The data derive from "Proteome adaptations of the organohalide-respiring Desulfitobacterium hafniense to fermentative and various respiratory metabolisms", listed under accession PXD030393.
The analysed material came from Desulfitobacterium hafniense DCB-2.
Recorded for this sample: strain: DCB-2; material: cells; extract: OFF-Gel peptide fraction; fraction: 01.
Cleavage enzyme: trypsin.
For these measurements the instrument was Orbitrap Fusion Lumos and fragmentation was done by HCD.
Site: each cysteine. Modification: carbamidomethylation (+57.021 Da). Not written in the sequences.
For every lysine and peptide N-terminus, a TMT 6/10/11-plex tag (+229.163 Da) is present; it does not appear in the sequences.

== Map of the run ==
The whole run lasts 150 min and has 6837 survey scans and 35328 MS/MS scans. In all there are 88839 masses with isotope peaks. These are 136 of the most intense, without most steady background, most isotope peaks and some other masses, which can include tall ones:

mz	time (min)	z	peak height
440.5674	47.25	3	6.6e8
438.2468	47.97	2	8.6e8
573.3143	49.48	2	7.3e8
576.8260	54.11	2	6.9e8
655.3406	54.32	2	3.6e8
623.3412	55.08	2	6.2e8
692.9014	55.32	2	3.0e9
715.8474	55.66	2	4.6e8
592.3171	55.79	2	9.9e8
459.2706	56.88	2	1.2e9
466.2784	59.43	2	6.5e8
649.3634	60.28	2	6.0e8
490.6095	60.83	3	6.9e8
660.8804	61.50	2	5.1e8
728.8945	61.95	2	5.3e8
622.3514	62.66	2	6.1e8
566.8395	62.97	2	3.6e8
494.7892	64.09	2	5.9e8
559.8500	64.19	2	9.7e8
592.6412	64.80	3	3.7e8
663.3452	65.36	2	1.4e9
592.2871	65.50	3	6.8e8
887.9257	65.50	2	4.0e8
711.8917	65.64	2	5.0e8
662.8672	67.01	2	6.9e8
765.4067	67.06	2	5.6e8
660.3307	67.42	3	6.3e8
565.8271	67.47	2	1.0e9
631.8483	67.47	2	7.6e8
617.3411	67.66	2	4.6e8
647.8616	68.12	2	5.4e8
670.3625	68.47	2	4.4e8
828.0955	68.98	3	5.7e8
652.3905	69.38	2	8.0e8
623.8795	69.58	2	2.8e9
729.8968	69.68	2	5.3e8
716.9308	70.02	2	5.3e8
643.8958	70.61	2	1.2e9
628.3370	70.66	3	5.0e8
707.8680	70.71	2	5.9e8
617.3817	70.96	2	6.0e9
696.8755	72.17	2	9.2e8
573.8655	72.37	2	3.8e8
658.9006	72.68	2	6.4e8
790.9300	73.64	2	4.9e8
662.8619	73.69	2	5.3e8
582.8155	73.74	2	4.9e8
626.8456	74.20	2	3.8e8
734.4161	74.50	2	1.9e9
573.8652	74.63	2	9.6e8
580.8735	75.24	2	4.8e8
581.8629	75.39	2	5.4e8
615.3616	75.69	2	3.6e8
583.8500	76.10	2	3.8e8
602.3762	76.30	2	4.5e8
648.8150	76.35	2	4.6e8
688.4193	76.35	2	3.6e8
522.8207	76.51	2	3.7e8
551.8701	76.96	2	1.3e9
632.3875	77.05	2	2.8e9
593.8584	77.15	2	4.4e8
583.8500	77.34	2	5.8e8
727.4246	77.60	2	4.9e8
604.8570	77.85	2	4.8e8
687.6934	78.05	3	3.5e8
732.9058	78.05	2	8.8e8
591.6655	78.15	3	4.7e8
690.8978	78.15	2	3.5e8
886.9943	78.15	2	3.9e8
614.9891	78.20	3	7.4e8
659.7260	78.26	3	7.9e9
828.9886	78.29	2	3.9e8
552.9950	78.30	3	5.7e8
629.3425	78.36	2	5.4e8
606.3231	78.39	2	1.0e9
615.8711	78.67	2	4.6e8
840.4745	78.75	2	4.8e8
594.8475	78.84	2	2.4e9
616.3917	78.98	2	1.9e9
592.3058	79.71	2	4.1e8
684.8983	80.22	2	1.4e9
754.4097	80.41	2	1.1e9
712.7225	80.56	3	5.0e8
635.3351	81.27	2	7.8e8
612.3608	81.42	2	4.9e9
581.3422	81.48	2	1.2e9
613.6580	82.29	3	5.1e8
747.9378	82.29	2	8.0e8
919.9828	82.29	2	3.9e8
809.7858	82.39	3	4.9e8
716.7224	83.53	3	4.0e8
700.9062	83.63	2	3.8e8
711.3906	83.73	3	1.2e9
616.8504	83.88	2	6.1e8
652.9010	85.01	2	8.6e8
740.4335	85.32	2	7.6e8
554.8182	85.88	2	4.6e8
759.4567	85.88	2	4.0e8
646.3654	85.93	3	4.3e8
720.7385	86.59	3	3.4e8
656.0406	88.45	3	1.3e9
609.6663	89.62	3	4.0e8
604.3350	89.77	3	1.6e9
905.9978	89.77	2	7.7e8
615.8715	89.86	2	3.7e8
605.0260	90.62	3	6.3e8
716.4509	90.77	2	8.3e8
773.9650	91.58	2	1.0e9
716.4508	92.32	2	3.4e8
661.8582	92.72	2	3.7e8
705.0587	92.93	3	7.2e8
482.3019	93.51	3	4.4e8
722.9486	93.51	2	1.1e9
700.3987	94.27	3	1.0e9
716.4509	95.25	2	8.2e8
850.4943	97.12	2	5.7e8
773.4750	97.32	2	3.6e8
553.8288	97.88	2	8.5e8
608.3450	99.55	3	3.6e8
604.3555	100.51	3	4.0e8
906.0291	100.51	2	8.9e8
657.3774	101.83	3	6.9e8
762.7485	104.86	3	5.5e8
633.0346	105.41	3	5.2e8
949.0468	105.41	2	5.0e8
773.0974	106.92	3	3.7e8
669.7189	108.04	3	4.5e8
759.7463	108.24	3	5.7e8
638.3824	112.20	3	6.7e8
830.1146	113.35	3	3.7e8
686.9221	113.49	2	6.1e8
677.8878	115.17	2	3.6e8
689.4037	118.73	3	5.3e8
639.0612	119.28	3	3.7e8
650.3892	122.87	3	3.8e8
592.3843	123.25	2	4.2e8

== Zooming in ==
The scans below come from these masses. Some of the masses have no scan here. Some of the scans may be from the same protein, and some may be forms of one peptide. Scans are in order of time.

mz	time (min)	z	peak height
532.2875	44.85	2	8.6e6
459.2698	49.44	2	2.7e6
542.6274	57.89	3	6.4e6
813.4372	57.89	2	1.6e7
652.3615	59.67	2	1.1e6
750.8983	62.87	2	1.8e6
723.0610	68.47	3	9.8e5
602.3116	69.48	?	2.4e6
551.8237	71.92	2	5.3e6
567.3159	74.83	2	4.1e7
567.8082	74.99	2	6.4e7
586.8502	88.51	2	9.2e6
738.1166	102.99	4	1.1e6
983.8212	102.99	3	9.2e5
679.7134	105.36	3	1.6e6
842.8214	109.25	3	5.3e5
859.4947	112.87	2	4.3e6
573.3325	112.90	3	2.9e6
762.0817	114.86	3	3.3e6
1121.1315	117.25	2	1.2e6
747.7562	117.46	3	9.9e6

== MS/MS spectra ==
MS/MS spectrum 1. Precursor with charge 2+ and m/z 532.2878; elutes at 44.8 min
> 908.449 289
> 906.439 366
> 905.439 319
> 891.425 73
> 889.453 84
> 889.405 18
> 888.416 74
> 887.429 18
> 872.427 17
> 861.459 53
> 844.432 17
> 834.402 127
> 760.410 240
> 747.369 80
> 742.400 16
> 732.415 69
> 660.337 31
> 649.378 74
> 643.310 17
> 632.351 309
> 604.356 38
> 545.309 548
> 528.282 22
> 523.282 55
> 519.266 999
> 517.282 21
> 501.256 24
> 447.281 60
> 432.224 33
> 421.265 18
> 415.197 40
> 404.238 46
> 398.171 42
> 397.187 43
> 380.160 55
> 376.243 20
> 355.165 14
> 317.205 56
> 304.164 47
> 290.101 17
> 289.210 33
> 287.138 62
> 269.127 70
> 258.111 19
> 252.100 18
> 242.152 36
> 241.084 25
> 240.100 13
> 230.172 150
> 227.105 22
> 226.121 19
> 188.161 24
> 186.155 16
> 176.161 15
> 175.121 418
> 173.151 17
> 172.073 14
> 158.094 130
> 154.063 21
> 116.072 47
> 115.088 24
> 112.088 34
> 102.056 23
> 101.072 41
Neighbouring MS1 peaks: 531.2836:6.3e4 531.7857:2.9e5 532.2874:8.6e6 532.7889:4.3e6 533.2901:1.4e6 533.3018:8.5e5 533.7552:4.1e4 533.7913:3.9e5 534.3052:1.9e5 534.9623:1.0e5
Ion assignments:
* 175.121 = y1
* 304.164 = y2
* 432.224 = y3
* 545.309 = y4
* 660.337 = y5
* 747.369 = y6
* 317.205 = b1
* 404.238 = b2
* 519.266 = b3
* 632.351 = b4
* 760.410 = b5
* 889.453 = b6
* 158.094 = y1-17
* 287.138 = y2-17
* 415.197 = y3-17
* 528.282 = y4-17
* 643.310 = y5-17
* 501.256 = b3-18
* 742.400 = b5-18
* 872.427 = b6-17
* 289.210 = a1
* 376.243 = a2
* 604.356 = a4
* 732.415 = a5
* 861.459 = a6
* 523.282 = precursor-18(2+)
* 240.100 = int. QE-18
* 242.152 = int. LQ
* 258.111 = int. QE
* 101.072 = Imm-Q
* 102.056 = Imm-E
* 112.088 = Imm-R-17
* 230.172 = cleaved tag
Call: SSDLQER
P(correct): 0.99

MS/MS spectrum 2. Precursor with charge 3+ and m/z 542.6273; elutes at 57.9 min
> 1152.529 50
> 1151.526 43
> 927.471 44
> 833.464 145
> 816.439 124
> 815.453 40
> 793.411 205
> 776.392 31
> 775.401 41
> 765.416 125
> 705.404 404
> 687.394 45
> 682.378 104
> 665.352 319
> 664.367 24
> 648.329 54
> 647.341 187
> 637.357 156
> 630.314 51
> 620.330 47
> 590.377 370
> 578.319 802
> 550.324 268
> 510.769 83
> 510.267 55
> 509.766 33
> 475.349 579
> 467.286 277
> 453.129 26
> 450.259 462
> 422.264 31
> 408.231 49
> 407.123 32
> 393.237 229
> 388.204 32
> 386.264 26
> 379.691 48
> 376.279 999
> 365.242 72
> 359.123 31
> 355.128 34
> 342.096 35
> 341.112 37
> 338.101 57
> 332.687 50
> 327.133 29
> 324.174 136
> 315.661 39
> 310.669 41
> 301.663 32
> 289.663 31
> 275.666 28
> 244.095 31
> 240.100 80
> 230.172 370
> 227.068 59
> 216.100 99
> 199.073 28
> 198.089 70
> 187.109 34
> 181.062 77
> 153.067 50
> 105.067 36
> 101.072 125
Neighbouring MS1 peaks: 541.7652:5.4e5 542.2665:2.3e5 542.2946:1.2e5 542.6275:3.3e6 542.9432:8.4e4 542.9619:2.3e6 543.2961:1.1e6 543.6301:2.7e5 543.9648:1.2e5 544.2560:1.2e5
Ion assignments:
* 376.279 = y1
* 475.349 = y2
* 590.377 = y3
* 705.404 = y4
* 833.464 = y5
* 393.237 = b1
* 450.259 = b2
* 578.319 = b3
* 665.352 = b4
* 793.411 = b5
* 1151.526 = b8
* 687.394 = y4-18
* 815.453 = y5-18
* 816.439 = y5-17
* 408.231 = y5-18(2+)
* 647.341 = b4-18
* 648.329 = b4-17
* 775.401 = b5-18
* 776.392 = b5-17
* 365.242 = a1
* 422.264 = a2
* 550.324 = a3
* 637.357 = a4
* 765.416 = a5
* 198.089 = int. QS-18
* 216.100 = int. QS
* 244.095 = int. QD
* 359.123 = int. QDD
* 101.072 = Imm-Q
* 230.172 = cleaved tag
* 1152.529 = b8 isotope
Call: YGQSQQDDVK
P(correct): 0.99

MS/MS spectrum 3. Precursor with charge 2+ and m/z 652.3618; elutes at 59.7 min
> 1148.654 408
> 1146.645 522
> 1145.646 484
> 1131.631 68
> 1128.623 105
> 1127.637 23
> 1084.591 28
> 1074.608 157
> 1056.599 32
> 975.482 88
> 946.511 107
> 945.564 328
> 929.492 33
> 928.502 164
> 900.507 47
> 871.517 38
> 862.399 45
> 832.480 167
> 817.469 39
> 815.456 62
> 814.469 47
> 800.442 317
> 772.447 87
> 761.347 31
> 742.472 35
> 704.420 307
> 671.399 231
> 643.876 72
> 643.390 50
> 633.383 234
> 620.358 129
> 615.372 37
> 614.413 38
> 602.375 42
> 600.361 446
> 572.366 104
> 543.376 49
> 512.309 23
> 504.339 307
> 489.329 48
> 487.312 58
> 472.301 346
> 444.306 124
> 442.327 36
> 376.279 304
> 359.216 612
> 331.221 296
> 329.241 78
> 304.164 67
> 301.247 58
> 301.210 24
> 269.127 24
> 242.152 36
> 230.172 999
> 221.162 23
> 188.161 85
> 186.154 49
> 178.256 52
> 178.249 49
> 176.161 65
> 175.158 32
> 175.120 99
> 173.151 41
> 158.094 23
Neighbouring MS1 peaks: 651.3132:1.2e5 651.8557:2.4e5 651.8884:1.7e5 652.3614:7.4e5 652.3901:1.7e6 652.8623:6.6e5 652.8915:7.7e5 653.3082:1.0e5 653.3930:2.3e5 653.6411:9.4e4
Ion assignments:
* 175.120 = y1
* 304.164 = y2
* 761.347 = y6
* 862.399 = y7
* 975.482 = y8
* 329.241 = b1
* 442.327 = b2
* 543.376 = b3
* 614.413 = b4
* 742.472 = b5
* 871.517 = b6
* 158.094 = y1-17
* 301.247 = a1
* 230.172 = cleaved tag
Call: VITAQEEER
P(correct): 0.90

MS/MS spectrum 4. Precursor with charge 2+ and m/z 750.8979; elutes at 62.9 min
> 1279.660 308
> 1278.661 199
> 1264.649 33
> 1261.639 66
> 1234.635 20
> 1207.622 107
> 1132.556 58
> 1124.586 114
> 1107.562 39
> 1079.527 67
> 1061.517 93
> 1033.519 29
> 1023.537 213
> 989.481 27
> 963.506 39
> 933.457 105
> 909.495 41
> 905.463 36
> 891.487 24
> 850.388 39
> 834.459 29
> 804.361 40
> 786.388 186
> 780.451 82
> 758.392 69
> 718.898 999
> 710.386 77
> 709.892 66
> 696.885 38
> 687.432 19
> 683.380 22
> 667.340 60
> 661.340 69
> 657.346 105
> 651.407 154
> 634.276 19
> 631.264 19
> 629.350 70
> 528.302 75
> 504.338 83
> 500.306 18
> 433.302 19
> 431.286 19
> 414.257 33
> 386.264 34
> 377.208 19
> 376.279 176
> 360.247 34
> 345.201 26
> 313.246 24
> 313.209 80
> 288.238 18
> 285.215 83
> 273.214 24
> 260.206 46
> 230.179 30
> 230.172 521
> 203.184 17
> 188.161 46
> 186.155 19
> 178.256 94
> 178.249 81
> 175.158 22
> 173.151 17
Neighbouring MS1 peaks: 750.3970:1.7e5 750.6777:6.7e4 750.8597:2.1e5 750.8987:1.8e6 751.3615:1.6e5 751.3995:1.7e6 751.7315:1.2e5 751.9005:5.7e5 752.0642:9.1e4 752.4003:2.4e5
Ion assignments:
* 376.279 = y1
* 504.338 = y2
* 651.407 = y3
* 780.451 = y4
* 909.495 = y5
* 1023.537 = y6
* 1124.586 = y7
* 377.208 = b1
* 850.388 = b5
* 891.487 = y5-18
* 1107.562 = y7-17
* 414.257 = b2-64
* 528.302 = b3-64
* 657.346 = b4-64
* 786.388 = b5-64
* 933.457 = b6-64
* 1061.517 = b7-64
* 718.898 = precursor-64(2+)
* 230.172 = cleaved tag
Call: M[Oxidation]TNEEFQK
P(correct): 0.99

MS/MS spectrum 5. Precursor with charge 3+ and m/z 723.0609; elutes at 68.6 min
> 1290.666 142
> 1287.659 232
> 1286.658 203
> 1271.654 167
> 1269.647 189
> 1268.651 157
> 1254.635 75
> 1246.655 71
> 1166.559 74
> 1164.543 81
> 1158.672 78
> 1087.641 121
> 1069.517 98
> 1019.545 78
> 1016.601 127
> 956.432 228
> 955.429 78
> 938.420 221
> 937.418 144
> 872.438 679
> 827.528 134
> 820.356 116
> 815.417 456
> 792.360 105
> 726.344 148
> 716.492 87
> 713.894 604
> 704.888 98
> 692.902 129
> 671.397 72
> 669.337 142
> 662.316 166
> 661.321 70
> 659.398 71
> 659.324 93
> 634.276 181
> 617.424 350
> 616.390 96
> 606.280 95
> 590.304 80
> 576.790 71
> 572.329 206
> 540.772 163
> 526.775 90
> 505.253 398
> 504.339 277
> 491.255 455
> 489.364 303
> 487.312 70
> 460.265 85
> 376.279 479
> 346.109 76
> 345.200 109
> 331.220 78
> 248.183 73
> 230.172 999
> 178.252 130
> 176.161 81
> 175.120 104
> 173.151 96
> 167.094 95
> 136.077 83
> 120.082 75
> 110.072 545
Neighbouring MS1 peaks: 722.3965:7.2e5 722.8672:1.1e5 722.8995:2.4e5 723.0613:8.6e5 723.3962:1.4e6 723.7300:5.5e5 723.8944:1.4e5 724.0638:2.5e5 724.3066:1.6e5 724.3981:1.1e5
Ion assignments:
* 376.279 = y1
* 504.339 = y2
* 617.424 = y3
* 716.492 = y4
* 1016.601 = y7
* 1087.641 = y8
* 1158.672 = y9
* 572.329 = b3
* 815.417 = b5
* 872.438 = b6
* 505.253 = b7(2+)
* 540.772 = b8(2+)
* 662.316 = b11(2+)
* 726.344 = b12(2+)
* 487.312 = y2-17
* 827.528 = y5-17
* 110.072 = Imm-H
* 230.172 = cleaved tag
Call: INDQN[Deamidated]GHAAGDQVLQK
P(correct): 0.90
Alternative assignments: INDQ[Deamidated]NGHAAGDQVLQK, probability 0.05
Too few site-determining ions to place the modification firmly.

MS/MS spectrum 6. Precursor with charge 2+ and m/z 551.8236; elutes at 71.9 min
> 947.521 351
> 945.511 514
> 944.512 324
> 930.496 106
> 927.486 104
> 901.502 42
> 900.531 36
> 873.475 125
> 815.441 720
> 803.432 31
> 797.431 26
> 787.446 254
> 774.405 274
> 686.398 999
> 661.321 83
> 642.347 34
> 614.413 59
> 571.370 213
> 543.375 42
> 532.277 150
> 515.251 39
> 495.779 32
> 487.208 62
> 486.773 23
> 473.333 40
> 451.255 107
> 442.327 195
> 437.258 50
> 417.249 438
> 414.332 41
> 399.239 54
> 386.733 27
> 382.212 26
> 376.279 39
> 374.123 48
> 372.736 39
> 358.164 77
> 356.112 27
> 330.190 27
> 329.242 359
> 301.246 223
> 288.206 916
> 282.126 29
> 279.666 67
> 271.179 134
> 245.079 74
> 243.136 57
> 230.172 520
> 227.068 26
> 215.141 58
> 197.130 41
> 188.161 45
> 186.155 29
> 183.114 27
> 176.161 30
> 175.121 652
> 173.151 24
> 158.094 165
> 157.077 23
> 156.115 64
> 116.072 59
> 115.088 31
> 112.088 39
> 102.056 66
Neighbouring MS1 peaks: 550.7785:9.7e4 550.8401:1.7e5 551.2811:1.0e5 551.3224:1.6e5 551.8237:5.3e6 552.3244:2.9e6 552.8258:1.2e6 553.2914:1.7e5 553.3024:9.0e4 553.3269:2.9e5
Ion assignments:
* 175.121 = y1
* 288.206 = y2
* 417.249 = y3
* 532.277 = y4
* 661.321 = y5
* 774.405 = y6
* 329.242 = b1
* 442.327 = b2
* 571.370 = b3
* 686.398 = b4
* 815.441 = b5
* 158.094 = y1-17
* 271.179 = y2-17
* 399.239 = y3-18
* 515.251 = y4-17
* 797.431 = b5-18
* 301.246 = a1
* 414.332 = a2
* 543.375 = a3
* 787.446 = a5
* 215.141 = int. IE-28
* 227.068 = int. ED-18
* 243.136 = int. IE
* 245.079 = int. ED
* 356.112 = int. EDE-18
* 358.164 = int. IED
* 374.123 = int. EDE
* 487.208 = int. IEDE
* 102.056 = Imm-E
* 112.088 = Imm-R-17
* 230.172 = cleaved tag
Call: VIEDEIR
P(correct): 0.99

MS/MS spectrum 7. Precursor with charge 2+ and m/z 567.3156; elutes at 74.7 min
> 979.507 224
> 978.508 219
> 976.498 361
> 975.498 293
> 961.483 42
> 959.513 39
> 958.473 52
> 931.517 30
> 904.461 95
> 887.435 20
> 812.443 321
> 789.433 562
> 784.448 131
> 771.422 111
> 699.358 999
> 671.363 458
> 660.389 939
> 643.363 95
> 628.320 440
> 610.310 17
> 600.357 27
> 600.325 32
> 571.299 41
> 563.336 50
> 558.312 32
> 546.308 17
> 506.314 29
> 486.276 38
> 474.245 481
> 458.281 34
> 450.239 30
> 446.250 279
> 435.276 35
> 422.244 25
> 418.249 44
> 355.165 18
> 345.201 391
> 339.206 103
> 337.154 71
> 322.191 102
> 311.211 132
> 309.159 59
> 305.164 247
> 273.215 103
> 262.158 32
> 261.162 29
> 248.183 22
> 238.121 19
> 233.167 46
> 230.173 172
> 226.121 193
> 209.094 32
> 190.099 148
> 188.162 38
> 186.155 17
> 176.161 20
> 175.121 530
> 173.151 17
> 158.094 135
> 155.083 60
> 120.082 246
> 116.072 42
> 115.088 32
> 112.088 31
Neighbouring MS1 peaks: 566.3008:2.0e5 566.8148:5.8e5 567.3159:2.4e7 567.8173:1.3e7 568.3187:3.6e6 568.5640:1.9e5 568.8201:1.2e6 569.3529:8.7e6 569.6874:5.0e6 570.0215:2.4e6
Ion assignments:
* 175.121 = y1
* 322.191 = y2
* 435.276 = y3
* 506.314 = y4
* 563.336 = y5
* 660.389 = y6
* 789.433 = y7
* 345.201 = b1
* 474.245 = b2
* 571.299 = b3
* 628.320 = b4
* 699.358 = b5
* 812.443 = b6
* 959.513 = b7
* 158.094 = y1-17
* 305.164 = y2-17
* 418.249 = y3-17
* 546.308 = y5-17
* 643.363 = y6-17
* 771.422 = y7-18
* 610.310 = b4-18
* 446.250 = a2
* 600.325 = a4
* 671.363 = a5
* 784.448 = a6
* 931.517 = a7
* 558.312 = precursor-18(2+)
* 155.083 = int. PG
* 226.121 = int. PGA
* 233.167 = int. IF-28
* 261.162 = int. IF
* 339.206 = int. PGAI
* 355.165 = int. EPGA
* 486.276 = int. PGAIF
* 112.088 = Imm-R-17
* 120.082 = Imm-F
* 230.173 = cleaved tag
Call: DEPGAIFR
P(correct): 0.99

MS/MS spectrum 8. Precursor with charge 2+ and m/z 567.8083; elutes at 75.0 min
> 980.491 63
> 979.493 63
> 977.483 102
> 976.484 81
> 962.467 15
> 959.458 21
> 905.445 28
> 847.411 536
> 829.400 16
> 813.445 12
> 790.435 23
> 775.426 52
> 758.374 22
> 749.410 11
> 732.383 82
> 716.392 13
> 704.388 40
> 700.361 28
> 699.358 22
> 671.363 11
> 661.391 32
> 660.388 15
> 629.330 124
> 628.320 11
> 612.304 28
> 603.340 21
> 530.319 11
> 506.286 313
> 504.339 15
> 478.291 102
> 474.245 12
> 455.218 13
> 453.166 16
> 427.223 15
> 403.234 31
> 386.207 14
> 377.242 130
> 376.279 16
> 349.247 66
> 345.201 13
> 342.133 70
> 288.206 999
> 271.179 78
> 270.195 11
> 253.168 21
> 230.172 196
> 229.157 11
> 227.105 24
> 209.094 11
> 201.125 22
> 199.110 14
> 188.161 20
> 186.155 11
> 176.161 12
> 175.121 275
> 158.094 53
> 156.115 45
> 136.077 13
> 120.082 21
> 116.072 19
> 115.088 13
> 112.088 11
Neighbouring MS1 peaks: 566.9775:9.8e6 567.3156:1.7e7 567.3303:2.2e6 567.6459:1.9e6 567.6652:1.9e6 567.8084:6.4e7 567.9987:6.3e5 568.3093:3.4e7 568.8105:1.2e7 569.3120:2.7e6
Ion assignments:
* 175.121 = y1
* 288.206 = y2
* 403.234 = y3
* 629.330 = y5
* 758.374 = y6
* 377.242 = b1
* 506.286 = b2
* 603.340 = b3
* 732.383 = b4
* 847.411 = b5
* 158.094 = y1-17
* 270.195 = y2-18
* 271.179 = y2-17
* 386.207 = y3-17
* 612.304 = y5-17
* 829.400 = b5-18
* 349.247 = a1
* 478.291 = a2
* 704.388 = a4
* 199.110 = int. EP-28
* 209.094 = int. EP-18
* 227.105 = int. EP
* 342.133 = int. PED
* 455.218 = int. PEDI
* 112.088 = Imm-R-17
* 120.082 = Imm-F
* 230.172 = cleaved tag
Call: FEPEDIR
P(correct): 0.99

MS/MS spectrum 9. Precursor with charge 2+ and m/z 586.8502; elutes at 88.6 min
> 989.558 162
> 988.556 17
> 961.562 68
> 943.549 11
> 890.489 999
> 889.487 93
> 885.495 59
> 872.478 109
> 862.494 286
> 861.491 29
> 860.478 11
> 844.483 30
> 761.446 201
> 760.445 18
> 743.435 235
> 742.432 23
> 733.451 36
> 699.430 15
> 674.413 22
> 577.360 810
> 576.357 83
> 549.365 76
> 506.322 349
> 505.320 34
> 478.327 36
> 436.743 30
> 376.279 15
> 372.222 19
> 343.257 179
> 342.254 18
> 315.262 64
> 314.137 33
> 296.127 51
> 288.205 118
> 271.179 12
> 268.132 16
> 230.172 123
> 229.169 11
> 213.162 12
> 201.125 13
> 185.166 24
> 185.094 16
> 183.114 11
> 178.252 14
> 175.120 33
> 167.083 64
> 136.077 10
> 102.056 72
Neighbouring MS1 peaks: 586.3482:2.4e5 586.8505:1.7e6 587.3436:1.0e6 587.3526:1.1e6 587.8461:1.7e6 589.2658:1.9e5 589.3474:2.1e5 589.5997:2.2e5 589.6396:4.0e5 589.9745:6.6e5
Ion assignments:
* 175.120 = y1
* 288.205 = y2
* 343.257 = b1
* 699.430 = b4
* 885.495 = b6
* 271.179 = y2-17
* 315.262 = a1
* 230.172 = cleaved tag
Call: LQDLADIR
P(correct): 0.65

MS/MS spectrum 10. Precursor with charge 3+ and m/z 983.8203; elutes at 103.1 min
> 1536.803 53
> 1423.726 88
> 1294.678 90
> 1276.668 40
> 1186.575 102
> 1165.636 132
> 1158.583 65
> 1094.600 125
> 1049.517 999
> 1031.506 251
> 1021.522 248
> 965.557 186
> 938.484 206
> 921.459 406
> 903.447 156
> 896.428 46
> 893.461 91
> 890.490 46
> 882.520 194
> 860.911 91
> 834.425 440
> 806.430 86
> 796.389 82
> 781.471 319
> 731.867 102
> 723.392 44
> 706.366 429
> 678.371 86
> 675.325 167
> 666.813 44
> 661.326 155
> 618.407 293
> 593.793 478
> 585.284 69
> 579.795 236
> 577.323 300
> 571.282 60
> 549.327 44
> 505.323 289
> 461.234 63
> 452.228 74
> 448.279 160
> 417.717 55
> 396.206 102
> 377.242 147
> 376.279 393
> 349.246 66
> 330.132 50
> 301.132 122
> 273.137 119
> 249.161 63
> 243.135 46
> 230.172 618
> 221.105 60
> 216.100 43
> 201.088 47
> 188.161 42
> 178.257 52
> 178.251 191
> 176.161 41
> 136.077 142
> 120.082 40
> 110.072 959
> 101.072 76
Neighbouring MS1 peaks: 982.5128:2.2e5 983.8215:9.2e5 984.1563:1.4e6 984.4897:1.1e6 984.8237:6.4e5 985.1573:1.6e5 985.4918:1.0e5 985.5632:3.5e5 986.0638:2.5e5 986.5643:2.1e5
Ion assignments:
* 376.279 = y1
* 505.323 = y2
* 618.407 = y3
* 781.471 = y4
* 882.520 = y5
* 377.242 = b1
* 448.279 = b2
* 577.323 = b3
* 706.366 = b4
* 834.425 = b5
* 921.459 = b6
* 1049.517 = b7
* 1186.575 = b8
* 593.793 = b8(2+)
* 675.325 = b9(2+)
* 731.867 = b10(2+)
* 796.389 = b11(2+)
* 860.911 = b12(2+)
* 896.428 = b13(2+)
* 965.557 = y6-64
* 1094.600 = y7-64
* 1165.636 = y8-64
* 1294.678 = y9-64
* 1423.726 = y10-64
* 1536.803 = y11-64
* 903.447 = b6-18
* 1031.506 = b7-18
* 585.284 = b8-17(2+)
* 666.813 = b9-17(2+)
* 349.246 = a1
* 549.327 = a3
* 678.371 = a4
* 806.430 = a5
* 893.461 = a6
* 1021.522 = a7
* 1158.583 = a8
* 201.088 = int. AE
* 216.100 = int. QS
* 243.135 = int. LE
* 273.137 = int. HY-28
* 301.132 = int. HY
* 330.132 = int. AEE
* 101.072 = Imm-Q
* 110.072 = Imm-H
* 120.082 = Imm-F
* 136.077 = Imm-Y
* 230.172 = cleaved tag
Call: FAEEQSQHYLEEAEM[Oxidation]TYLEK
P(correct): 0.99

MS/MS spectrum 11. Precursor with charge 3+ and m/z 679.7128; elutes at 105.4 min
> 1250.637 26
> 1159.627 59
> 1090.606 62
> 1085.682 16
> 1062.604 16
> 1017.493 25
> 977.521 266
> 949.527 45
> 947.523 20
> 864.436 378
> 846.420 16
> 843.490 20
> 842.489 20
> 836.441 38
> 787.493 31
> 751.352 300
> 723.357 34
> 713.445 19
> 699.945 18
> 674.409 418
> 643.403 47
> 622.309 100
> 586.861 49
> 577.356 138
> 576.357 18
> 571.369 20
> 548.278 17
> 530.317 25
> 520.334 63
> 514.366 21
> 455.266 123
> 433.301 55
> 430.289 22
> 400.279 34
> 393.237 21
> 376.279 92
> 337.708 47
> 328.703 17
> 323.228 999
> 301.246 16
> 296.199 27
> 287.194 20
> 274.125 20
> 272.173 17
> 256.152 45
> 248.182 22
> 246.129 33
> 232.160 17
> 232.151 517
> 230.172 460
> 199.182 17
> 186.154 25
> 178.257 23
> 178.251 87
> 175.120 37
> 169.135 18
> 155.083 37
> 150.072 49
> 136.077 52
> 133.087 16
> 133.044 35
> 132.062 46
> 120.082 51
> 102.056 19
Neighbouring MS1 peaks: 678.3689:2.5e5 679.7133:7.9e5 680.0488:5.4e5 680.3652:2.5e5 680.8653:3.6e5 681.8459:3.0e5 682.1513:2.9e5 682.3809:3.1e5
Ion assignments:
* 376.279 = y1
* 433.301 = y2
* 520.334 = y3
* 577.356 = y4
* 674.409 = y5
* 337.708 = y5(2+)
* 787.493 = y6
* 947.523 = y7
* 393.237 = b1
* 622.309 = b4
* 751.352 = b5
* 864.436 = b6
* 977.521 = b7
* 1090.606 = b8
* 1250.637 = b9
* 328.703 = y5-18(2+)
* 846.420 = b6-18
* 723.357 = a5
* 836.441 = a6
* 949.527 = a7
* 1062.604 = a8
* 102.056 = Imm-E
* 133.044 = Imm-C(cam)
* 136.077 = Imm-Y
* 230.172 = cleaved tag
Call: YGGDELLICLPGSGK
P(correct): 0.99

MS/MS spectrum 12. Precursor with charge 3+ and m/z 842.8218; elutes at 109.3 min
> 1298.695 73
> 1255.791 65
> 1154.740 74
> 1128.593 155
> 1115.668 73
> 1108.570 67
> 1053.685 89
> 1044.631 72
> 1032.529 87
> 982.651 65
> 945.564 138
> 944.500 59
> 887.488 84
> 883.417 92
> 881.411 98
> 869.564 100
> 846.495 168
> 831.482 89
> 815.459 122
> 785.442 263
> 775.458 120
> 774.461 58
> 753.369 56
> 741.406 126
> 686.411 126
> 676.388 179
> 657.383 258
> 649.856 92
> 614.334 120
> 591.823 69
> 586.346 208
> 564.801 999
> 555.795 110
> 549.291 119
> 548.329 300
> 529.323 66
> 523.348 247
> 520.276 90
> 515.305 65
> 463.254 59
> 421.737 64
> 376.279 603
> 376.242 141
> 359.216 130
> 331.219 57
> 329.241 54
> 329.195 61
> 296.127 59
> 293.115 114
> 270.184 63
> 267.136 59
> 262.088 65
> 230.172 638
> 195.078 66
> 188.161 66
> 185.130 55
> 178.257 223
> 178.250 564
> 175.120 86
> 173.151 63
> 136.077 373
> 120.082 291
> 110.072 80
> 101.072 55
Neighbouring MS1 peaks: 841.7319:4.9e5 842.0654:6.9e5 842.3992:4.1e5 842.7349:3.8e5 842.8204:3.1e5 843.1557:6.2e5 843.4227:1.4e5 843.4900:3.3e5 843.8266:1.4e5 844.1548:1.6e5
Ion assignments:
* 376.279 = y1
* 548.329 = y3
* 676.388 = y4
* 775.458 = y5
* 846.495 = y6
* 945.564 = y7
* 1044.631 = y8
* 1115.668 = y9
* 329.241 = b1
* 515.305 = b3
* 586.346 = b4
* 657.383 = b5
* 785.442 = b6
* 1128.593 = b10
* 1298.695 = b12
* 270.184 = int. AVV
* 101.072 = Imm-Q
* 230.172 = cleaved tag
Call: VDAAAQGTNAVAIAVVAVQGDK
P(correct): 0.75

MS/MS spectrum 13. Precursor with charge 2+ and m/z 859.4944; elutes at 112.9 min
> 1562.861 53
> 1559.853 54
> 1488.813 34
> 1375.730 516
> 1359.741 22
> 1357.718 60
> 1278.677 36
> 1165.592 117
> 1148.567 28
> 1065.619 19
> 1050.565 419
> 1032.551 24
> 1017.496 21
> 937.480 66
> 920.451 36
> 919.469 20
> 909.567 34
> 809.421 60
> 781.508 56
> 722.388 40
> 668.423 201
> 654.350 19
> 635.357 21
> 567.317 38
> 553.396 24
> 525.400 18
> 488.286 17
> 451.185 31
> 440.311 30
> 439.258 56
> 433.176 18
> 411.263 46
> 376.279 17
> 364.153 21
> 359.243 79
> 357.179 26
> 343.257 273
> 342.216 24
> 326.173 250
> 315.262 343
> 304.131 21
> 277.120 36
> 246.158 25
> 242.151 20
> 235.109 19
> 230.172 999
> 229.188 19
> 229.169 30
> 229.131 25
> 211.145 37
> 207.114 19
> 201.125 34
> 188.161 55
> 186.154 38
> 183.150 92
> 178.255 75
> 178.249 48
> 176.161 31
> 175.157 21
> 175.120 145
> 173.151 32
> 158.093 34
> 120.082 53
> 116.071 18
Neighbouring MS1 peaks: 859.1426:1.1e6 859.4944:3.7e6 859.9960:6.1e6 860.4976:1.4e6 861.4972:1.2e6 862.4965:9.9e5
Ion assignments:
* 175.120 = y1
* 246.158 = y2
* 359.243 = y3
* 488.286 = y4
* 635.357 = y5
* 722.388 = y6
* 809.421 = y7
* 937.480 = y8
* 1050.565 = y9
* 1165.592 = y10
* 1278.677 = y11
* 1375.730 = y12
* 343.257 = b1
* 440.311 = b2
* 553.396 = b3
* 668.423 = b4
* 781.508 = b5
* 909.567 = b6
* 1359.741 = b10
* 158.093 = y1-17
* 229.131 = y2-17
* 342.216 = y3-17
* 919.469 = y8-18
* 920.451 = y8-17
* 1032.551 = y9-18
* 1148.567 = y10-17
* 1357.718 = y12-18
* 1065.619 = b8-18
* 315.262 = a1
* 525.400 = a3
* 183.150 = int. PI-28
* 207.114 = int. SF-28
* 211.145 = int. PI
* 235.109 = int. SF
* 242.151 = int. IQ
* 277.120 = int. FE
* 326.173 = int. PID
* 357.179 = int. DIQ
* 364.153 = int. SFE
* 439.258 = int. PIDI
* 451.185 = int. SSFE
* 567.317 = int. PIDIQ
* 654.350 = int. PIDIQS
* 120.082 = Imm-F
* 230.172 = cleaved tag
Call: LPIDIQSSFELAR
P(correct): 0.99

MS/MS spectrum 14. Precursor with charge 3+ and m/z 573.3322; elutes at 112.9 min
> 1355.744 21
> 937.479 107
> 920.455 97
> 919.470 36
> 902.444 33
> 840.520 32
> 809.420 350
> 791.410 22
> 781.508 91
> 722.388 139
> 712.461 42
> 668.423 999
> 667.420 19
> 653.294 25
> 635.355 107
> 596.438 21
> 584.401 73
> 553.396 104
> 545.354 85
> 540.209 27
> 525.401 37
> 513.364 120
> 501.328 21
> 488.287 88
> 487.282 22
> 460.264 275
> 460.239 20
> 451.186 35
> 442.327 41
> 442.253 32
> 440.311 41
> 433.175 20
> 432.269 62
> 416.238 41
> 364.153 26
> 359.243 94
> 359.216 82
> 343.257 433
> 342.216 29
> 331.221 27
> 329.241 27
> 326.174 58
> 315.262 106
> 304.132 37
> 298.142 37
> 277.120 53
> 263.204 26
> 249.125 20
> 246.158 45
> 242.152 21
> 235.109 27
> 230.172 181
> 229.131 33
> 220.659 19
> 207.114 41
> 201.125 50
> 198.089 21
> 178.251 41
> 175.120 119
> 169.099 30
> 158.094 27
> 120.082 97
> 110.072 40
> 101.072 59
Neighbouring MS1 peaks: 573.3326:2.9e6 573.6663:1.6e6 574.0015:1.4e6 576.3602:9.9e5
Same neutral mass as scan 13, at another charge and at about the same time. The peaks in common include that scan's y1, y2, y3, y4, y5, y6, y7 and y8.
Ion assignments:
* 175.120 = y1
* 246.158 = y2
* 359.243 = y3
* 488.287 = y4
* 635.355 = y5
* 722.388 = y6
* 809.420 = y7
* 937.479 = y8
* 343.257 = b1
* 440.311 = b2
* 553.396 = b3
* 668.423 = b4
* 781.508 = b5
* 158.094 = y1-17
* 229.131 = y2-17
* 342.216 = y3-17
* 791.410 = y7-18
* 919.470 = y8-18
* 920.455 = y8-17
* 460.239 = y8-18(2+)
* 315.262 = a1
* 525.401 = a3
* 207.114 = int. SF-28
* 235.109 = int. SF
* 242.152 = int. IQ
* 249.125 = int. FE-28
* 277.120 = int. FE
* 326.174 = int. PID
* 364.153 = int. SFE
* 451.186 = int. SSFE
* 101.072 = Imm-Q
* 120.082 = Imm-F
* 230.172 = cleaved tag
Call: LPIDIQSSFELAR
P(correct): 0.99

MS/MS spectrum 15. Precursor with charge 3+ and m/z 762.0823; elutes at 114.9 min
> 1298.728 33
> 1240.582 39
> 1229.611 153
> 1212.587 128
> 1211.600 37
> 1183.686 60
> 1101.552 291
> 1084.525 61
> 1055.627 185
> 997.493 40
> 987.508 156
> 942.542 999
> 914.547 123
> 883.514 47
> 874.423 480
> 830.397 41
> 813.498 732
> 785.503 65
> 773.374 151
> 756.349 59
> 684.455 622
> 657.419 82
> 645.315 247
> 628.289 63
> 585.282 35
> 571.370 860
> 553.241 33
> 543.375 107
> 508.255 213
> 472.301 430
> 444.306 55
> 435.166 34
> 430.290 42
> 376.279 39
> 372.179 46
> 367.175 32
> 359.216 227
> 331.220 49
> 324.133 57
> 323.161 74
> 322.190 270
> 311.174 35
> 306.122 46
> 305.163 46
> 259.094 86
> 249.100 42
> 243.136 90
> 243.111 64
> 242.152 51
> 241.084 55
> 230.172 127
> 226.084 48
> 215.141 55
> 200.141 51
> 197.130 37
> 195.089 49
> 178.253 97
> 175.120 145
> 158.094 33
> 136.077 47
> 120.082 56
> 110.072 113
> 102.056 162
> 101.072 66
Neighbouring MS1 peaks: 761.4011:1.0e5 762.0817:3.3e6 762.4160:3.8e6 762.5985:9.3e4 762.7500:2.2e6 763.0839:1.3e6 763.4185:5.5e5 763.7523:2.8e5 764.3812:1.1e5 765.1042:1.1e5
Ion assignments:
* 175.120 = y1
* 322.190 = y2
* 508.255 = y4
* 645.315 = y5
* 323.161 = y5(2+)
* 773.374 = y6
* 874.423 = y7
* 987.508 = y8
* 1101.552 = y9
* 1229.611 = y10
* 359.216 = b1
* 472.301 = b2
* 571.370 = b3
* 684.455 = b4
* 813.498 = b5
* 942.542 = b6
* 1055.627 = b7
* 1183.686 = b8
* 158.094 = y1-17
* 305.163 = y2-17
* 628.289 = y5-17
* 756.349 = y6-17
* 1084.525 = y9-17
* 1211.600 = y10-18
* 1212.587 = y10-17
* 331.220 = a1
* 444.306 = a2
* 543.375 = a3
* 785.503 = a5
* 914.547 = a6
* 195.089 = int. HG
* 197.130 = int. IT-18
* 215.141 = int. IT
* 241.084 = int. EE-18
* 242.152 = int. IQ
* 243.111 = int. QN
* 243.136 = int. LE
* 259.094 = int. EE
* 306.122 = int. HGE-18
* 324.133 = int. HGE
* 367.175 = int. TQH
* 372.179 = int. LEE
* 101.072 = Imm-Q
* 102.056 = Imm-E
* 110.072 = Imm-H
* 120.082 = Imm-F
* 230.172 = cleaved tag
Call: ELVLEEIQNITQHGEFR
P(correct): 0.99

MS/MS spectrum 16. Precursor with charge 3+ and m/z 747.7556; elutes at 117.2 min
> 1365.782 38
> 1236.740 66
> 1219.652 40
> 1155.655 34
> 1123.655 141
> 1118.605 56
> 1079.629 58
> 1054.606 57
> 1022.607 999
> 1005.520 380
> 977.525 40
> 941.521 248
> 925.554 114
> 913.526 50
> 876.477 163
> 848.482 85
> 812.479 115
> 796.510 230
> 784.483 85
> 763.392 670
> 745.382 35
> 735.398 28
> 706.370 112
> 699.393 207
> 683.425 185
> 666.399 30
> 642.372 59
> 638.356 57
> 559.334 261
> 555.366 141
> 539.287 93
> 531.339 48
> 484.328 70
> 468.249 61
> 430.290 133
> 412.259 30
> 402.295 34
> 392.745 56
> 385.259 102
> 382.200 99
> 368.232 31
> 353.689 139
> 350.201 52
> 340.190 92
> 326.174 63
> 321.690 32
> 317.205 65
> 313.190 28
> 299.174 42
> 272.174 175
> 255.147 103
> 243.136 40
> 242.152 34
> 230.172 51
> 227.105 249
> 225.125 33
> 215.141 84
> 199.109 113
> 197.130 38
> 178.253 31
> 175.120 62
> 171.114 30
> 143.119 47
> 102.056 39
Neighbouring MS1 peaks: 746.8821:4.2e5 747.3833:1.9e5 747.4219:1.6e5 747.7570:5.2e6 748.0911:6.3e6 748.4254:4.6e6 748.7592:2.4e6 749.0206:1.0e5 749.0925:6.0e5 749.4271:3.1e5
Ion assignments:
* 175.120 = y1
* 272.174 = y2
* 385.259 = y3
* 484.328 = y4
* 555.366 = y5
* 683.425 = y6
* 796.510 = y7
* 925.554 = y8
* 1022.607 = y9
* 1123.655 = y10
* 1236.740 = y11
* 1365.782 = y12
* 317.205 = b1
* 430.290 = b2
* 559.334 = b3
* 706.370 = b4
* 763.392 = b5
* 876.477 = b6
* 1005.520 = b7
* 1118.605 = b8
* 1219.652 = b9
* 255.147 = y2-17
* 368.232 = y3-17
* 666.399 = y6-17
* 642.372 = b4-64
* 699.393 = b5-64
* 745.382 = b5-18
* 812.479 = b6-64
* 941.521 = b7-64
* 1054.606 = b8-64
* 1155.655 = b9-64
* 402.295 = a2
* 531.339 = a3
* 735.398 = a5
* 848.482 = a6
* 977.525 = a7
* 143.119 = int. GL-28
* 171.114 = int. GL
* 197.130 = int. LT-18
* 199.109 = int. TP
* 215.141 = int. LT
* 225.125 = int. LE-18
* 227.105 = int. PE
* 242.152 = int. IQ
* 243.136 = int. LE
* 299.174 = int. QAV
* 313.190 = int. IQA
* 340.190 = int. PEI
* 412.259 = int. IQAV
* 468.249 = int. PEIQ
* 539.287 = int. PEIQA
* 638.356 = int. PEIQAV
* 102.056 = Imm-E
* 230.172 = cleaved tag
Call: SLEM[Oxidation]GLELTPEIQAVLPR
P(correct): 0.99

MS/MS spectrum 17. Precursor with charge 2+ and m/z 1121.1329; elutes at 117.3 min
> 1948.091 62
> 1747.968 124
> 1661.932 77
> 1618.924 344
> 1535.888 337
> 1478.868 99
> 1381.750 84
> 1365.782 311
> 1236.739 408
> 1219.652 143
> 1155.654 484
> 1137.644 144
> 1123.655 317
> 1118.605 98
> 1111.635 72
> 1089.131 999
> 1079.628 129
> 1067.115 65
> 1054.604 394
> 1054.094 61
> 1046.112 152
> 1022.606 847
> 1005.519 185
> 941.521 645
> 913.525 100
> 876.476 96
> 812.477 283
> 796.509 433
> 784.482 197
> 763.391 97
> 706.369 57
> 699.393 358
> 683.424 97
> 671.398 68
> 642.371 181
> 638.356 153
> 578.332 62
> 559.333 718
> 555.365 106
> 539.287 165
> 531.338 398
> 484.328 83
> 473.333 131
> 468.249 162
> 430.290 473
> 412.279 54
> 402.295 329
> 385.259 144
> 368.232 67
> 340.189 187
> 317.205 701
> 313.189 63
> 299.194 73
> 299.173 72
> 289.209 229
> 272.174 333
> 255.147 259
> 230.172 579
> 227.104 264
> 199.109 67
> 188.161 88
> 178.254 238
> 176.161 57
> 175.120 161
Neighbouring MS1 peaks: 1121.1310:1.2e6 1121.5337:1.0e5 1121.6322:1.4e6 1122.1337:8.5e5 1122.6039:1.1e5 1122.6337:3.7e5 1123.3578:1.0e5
The same neutral mass as scan 16, in a different charge state and at about the same time. The peaks in common include that scan's y4, y5, y6, y7, y9, y10, y11 and y12.
Ion assignments:
* 175.120 = y1
* 272.174 = y2
* 385.259 = y3
* 484.328 = y4
* 555.365 = y5
* 683.424 = y6
* 796.509 = y7
* 1022.606 = y9
* 1123.655 = y10
* 1236.739 = y11
* 1365.782 = y12
* 1478.868 = y13
* 1535.888 = y14
* 317.205 = b1
* 430.290 = b2
* 559.333 = b3
* 706.369 = b4
* 763.391 = b5
* 876.476 = b6
* 1005.519 = b7
* 1118.605 = b8
* 1219.652 = b9
* 255.147 = y2-17
* 368.232 = y3-17
* 1618.924 = y15-64
* 1747.968 = y16-64
* 412.279 = b2-18
* 642.371 = b4-64
* 699.393 = b5-64
* 812.477 = b6-64
* 941.521 = b7-64
* 1054.604 = b8-64
* 1155.654 = b9-64
* 1381.750 = b11-64
* 289.209 = a1
* 402.295 = a2
* 531.338 = a3
* 1089.131 = precursor-64(2+)
* 199.109 = int. TP
* 227.104 = int. PE
* 299.173 = int. QAV
* 313.189 = int. IQA
* 340.189 = int. PEI
* 468.249 = int. PEIQ
* 539.287 = int. PEIQA
* 638.356 = int. PEIQAV
* 230.172 = cleaved tag
Call: SLEM[Oxidation]GLELTPEIQAVLPR
P(correct): 0.99

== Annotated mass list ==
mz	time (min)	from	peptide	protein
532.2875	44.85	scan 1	SSDLQER	Uncharacterized protein (B8FSJ6)
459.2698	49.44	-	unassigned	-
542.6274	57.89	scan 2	YGQSQQDDVK	Uncharacterized protein (B8FTS3)
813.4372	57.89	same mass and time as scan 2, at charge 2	YGQSQQDDVK	Uncharacterized protein (B8FTS3)
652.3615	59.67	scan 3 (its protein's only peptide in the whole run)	VITAQEEER	histidine kinase (B8G147) (rests on one peptide)
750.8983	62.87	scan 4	M[Oxidation]TNEEFQK	Uncharacterized protein (B8FTS3)
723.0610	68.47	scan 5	INDQN[Deamidated]GHAAGDQVLQK (site uncertain)	Diguanylate cyclase (B8FQ24)
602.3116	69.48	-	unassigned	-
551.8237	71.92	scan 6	VIEDEIR	Acriflavin resistance protein (B8G1J8)
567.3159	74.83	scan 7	DEPGAIFR	Hydrogenase maturation protease (B8FWF4)
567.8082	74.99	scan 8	FEPEDIR	Hydrogenase maturation protease (B8FWF4)
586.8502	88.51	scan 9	LQDLADIR (uncertain)	Acriflavin resistance protein (B8G1J8), if the peptide is right
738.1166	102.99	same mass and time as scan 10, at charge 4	FAEEQSQHYLEEAEM[Oxidation]TYLEK	Uncharacterized protein (B8FSJ6)
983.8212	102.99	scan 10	FAEEQSQHYLEEAEM[Oxidation]TYLEK	Uncharacterized protein (B8FSJ6)
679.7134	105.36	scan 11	YGGDELLICLPGSGK	Diguanylate cyclase (B8FQ24)
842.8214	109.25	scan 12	VDAAAQGTNAVAIAVVAVQGDK (uncertain)	-
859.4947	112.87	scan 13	LPIDIQSSFELAR	Diguanylate cyclase (B8FQ24)
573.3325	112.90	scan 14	LPIDIQSSFELAR	Diguanylate cyclase (B8FQ24)
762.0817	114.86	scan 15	ELVLEEIQNITQHGEFR	Hydrogenase maturation protease (B8FWF4)
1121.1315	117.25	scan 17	SLEM[Oxidation]GLELTPEIQAVLPR	Hydrogenase maturation protease (B8FWF4)
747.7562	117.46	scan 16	SLEM[Oxidation]GLELTPEIQAVLPR	Hydrogenase maturation protease (B8FWF4)

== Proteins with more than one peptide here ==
- Scans 1 and 10: 2 peptides of Uncharacterized protein (Dhaf_2173, B8FSJ6). These scans cover residues 14-33 and 104-110 of its 193 residues.
- Scans 2 and 4: 2 peptides of Uncharacterized protein (Dhaf_4157, B8FTS3). These scans cover residues 1-8 and 147-156 of its 201 residues.
- Scans 5, 11, 13 and 14: 3 peptides of Diguanylate cyclase (Dhaf_3467, B8FQ24). These scans cover residues 140-152, 167-182 and 201-215 of its 284 residues.
- Scans 7, 8, 15, 16 and 17: 4 peptides of Hydrogenase maturation protease (Dhaf_2740, B8FWF4). These scans cover residues 70-84, 124-141 and 144-160 of its 164 residues.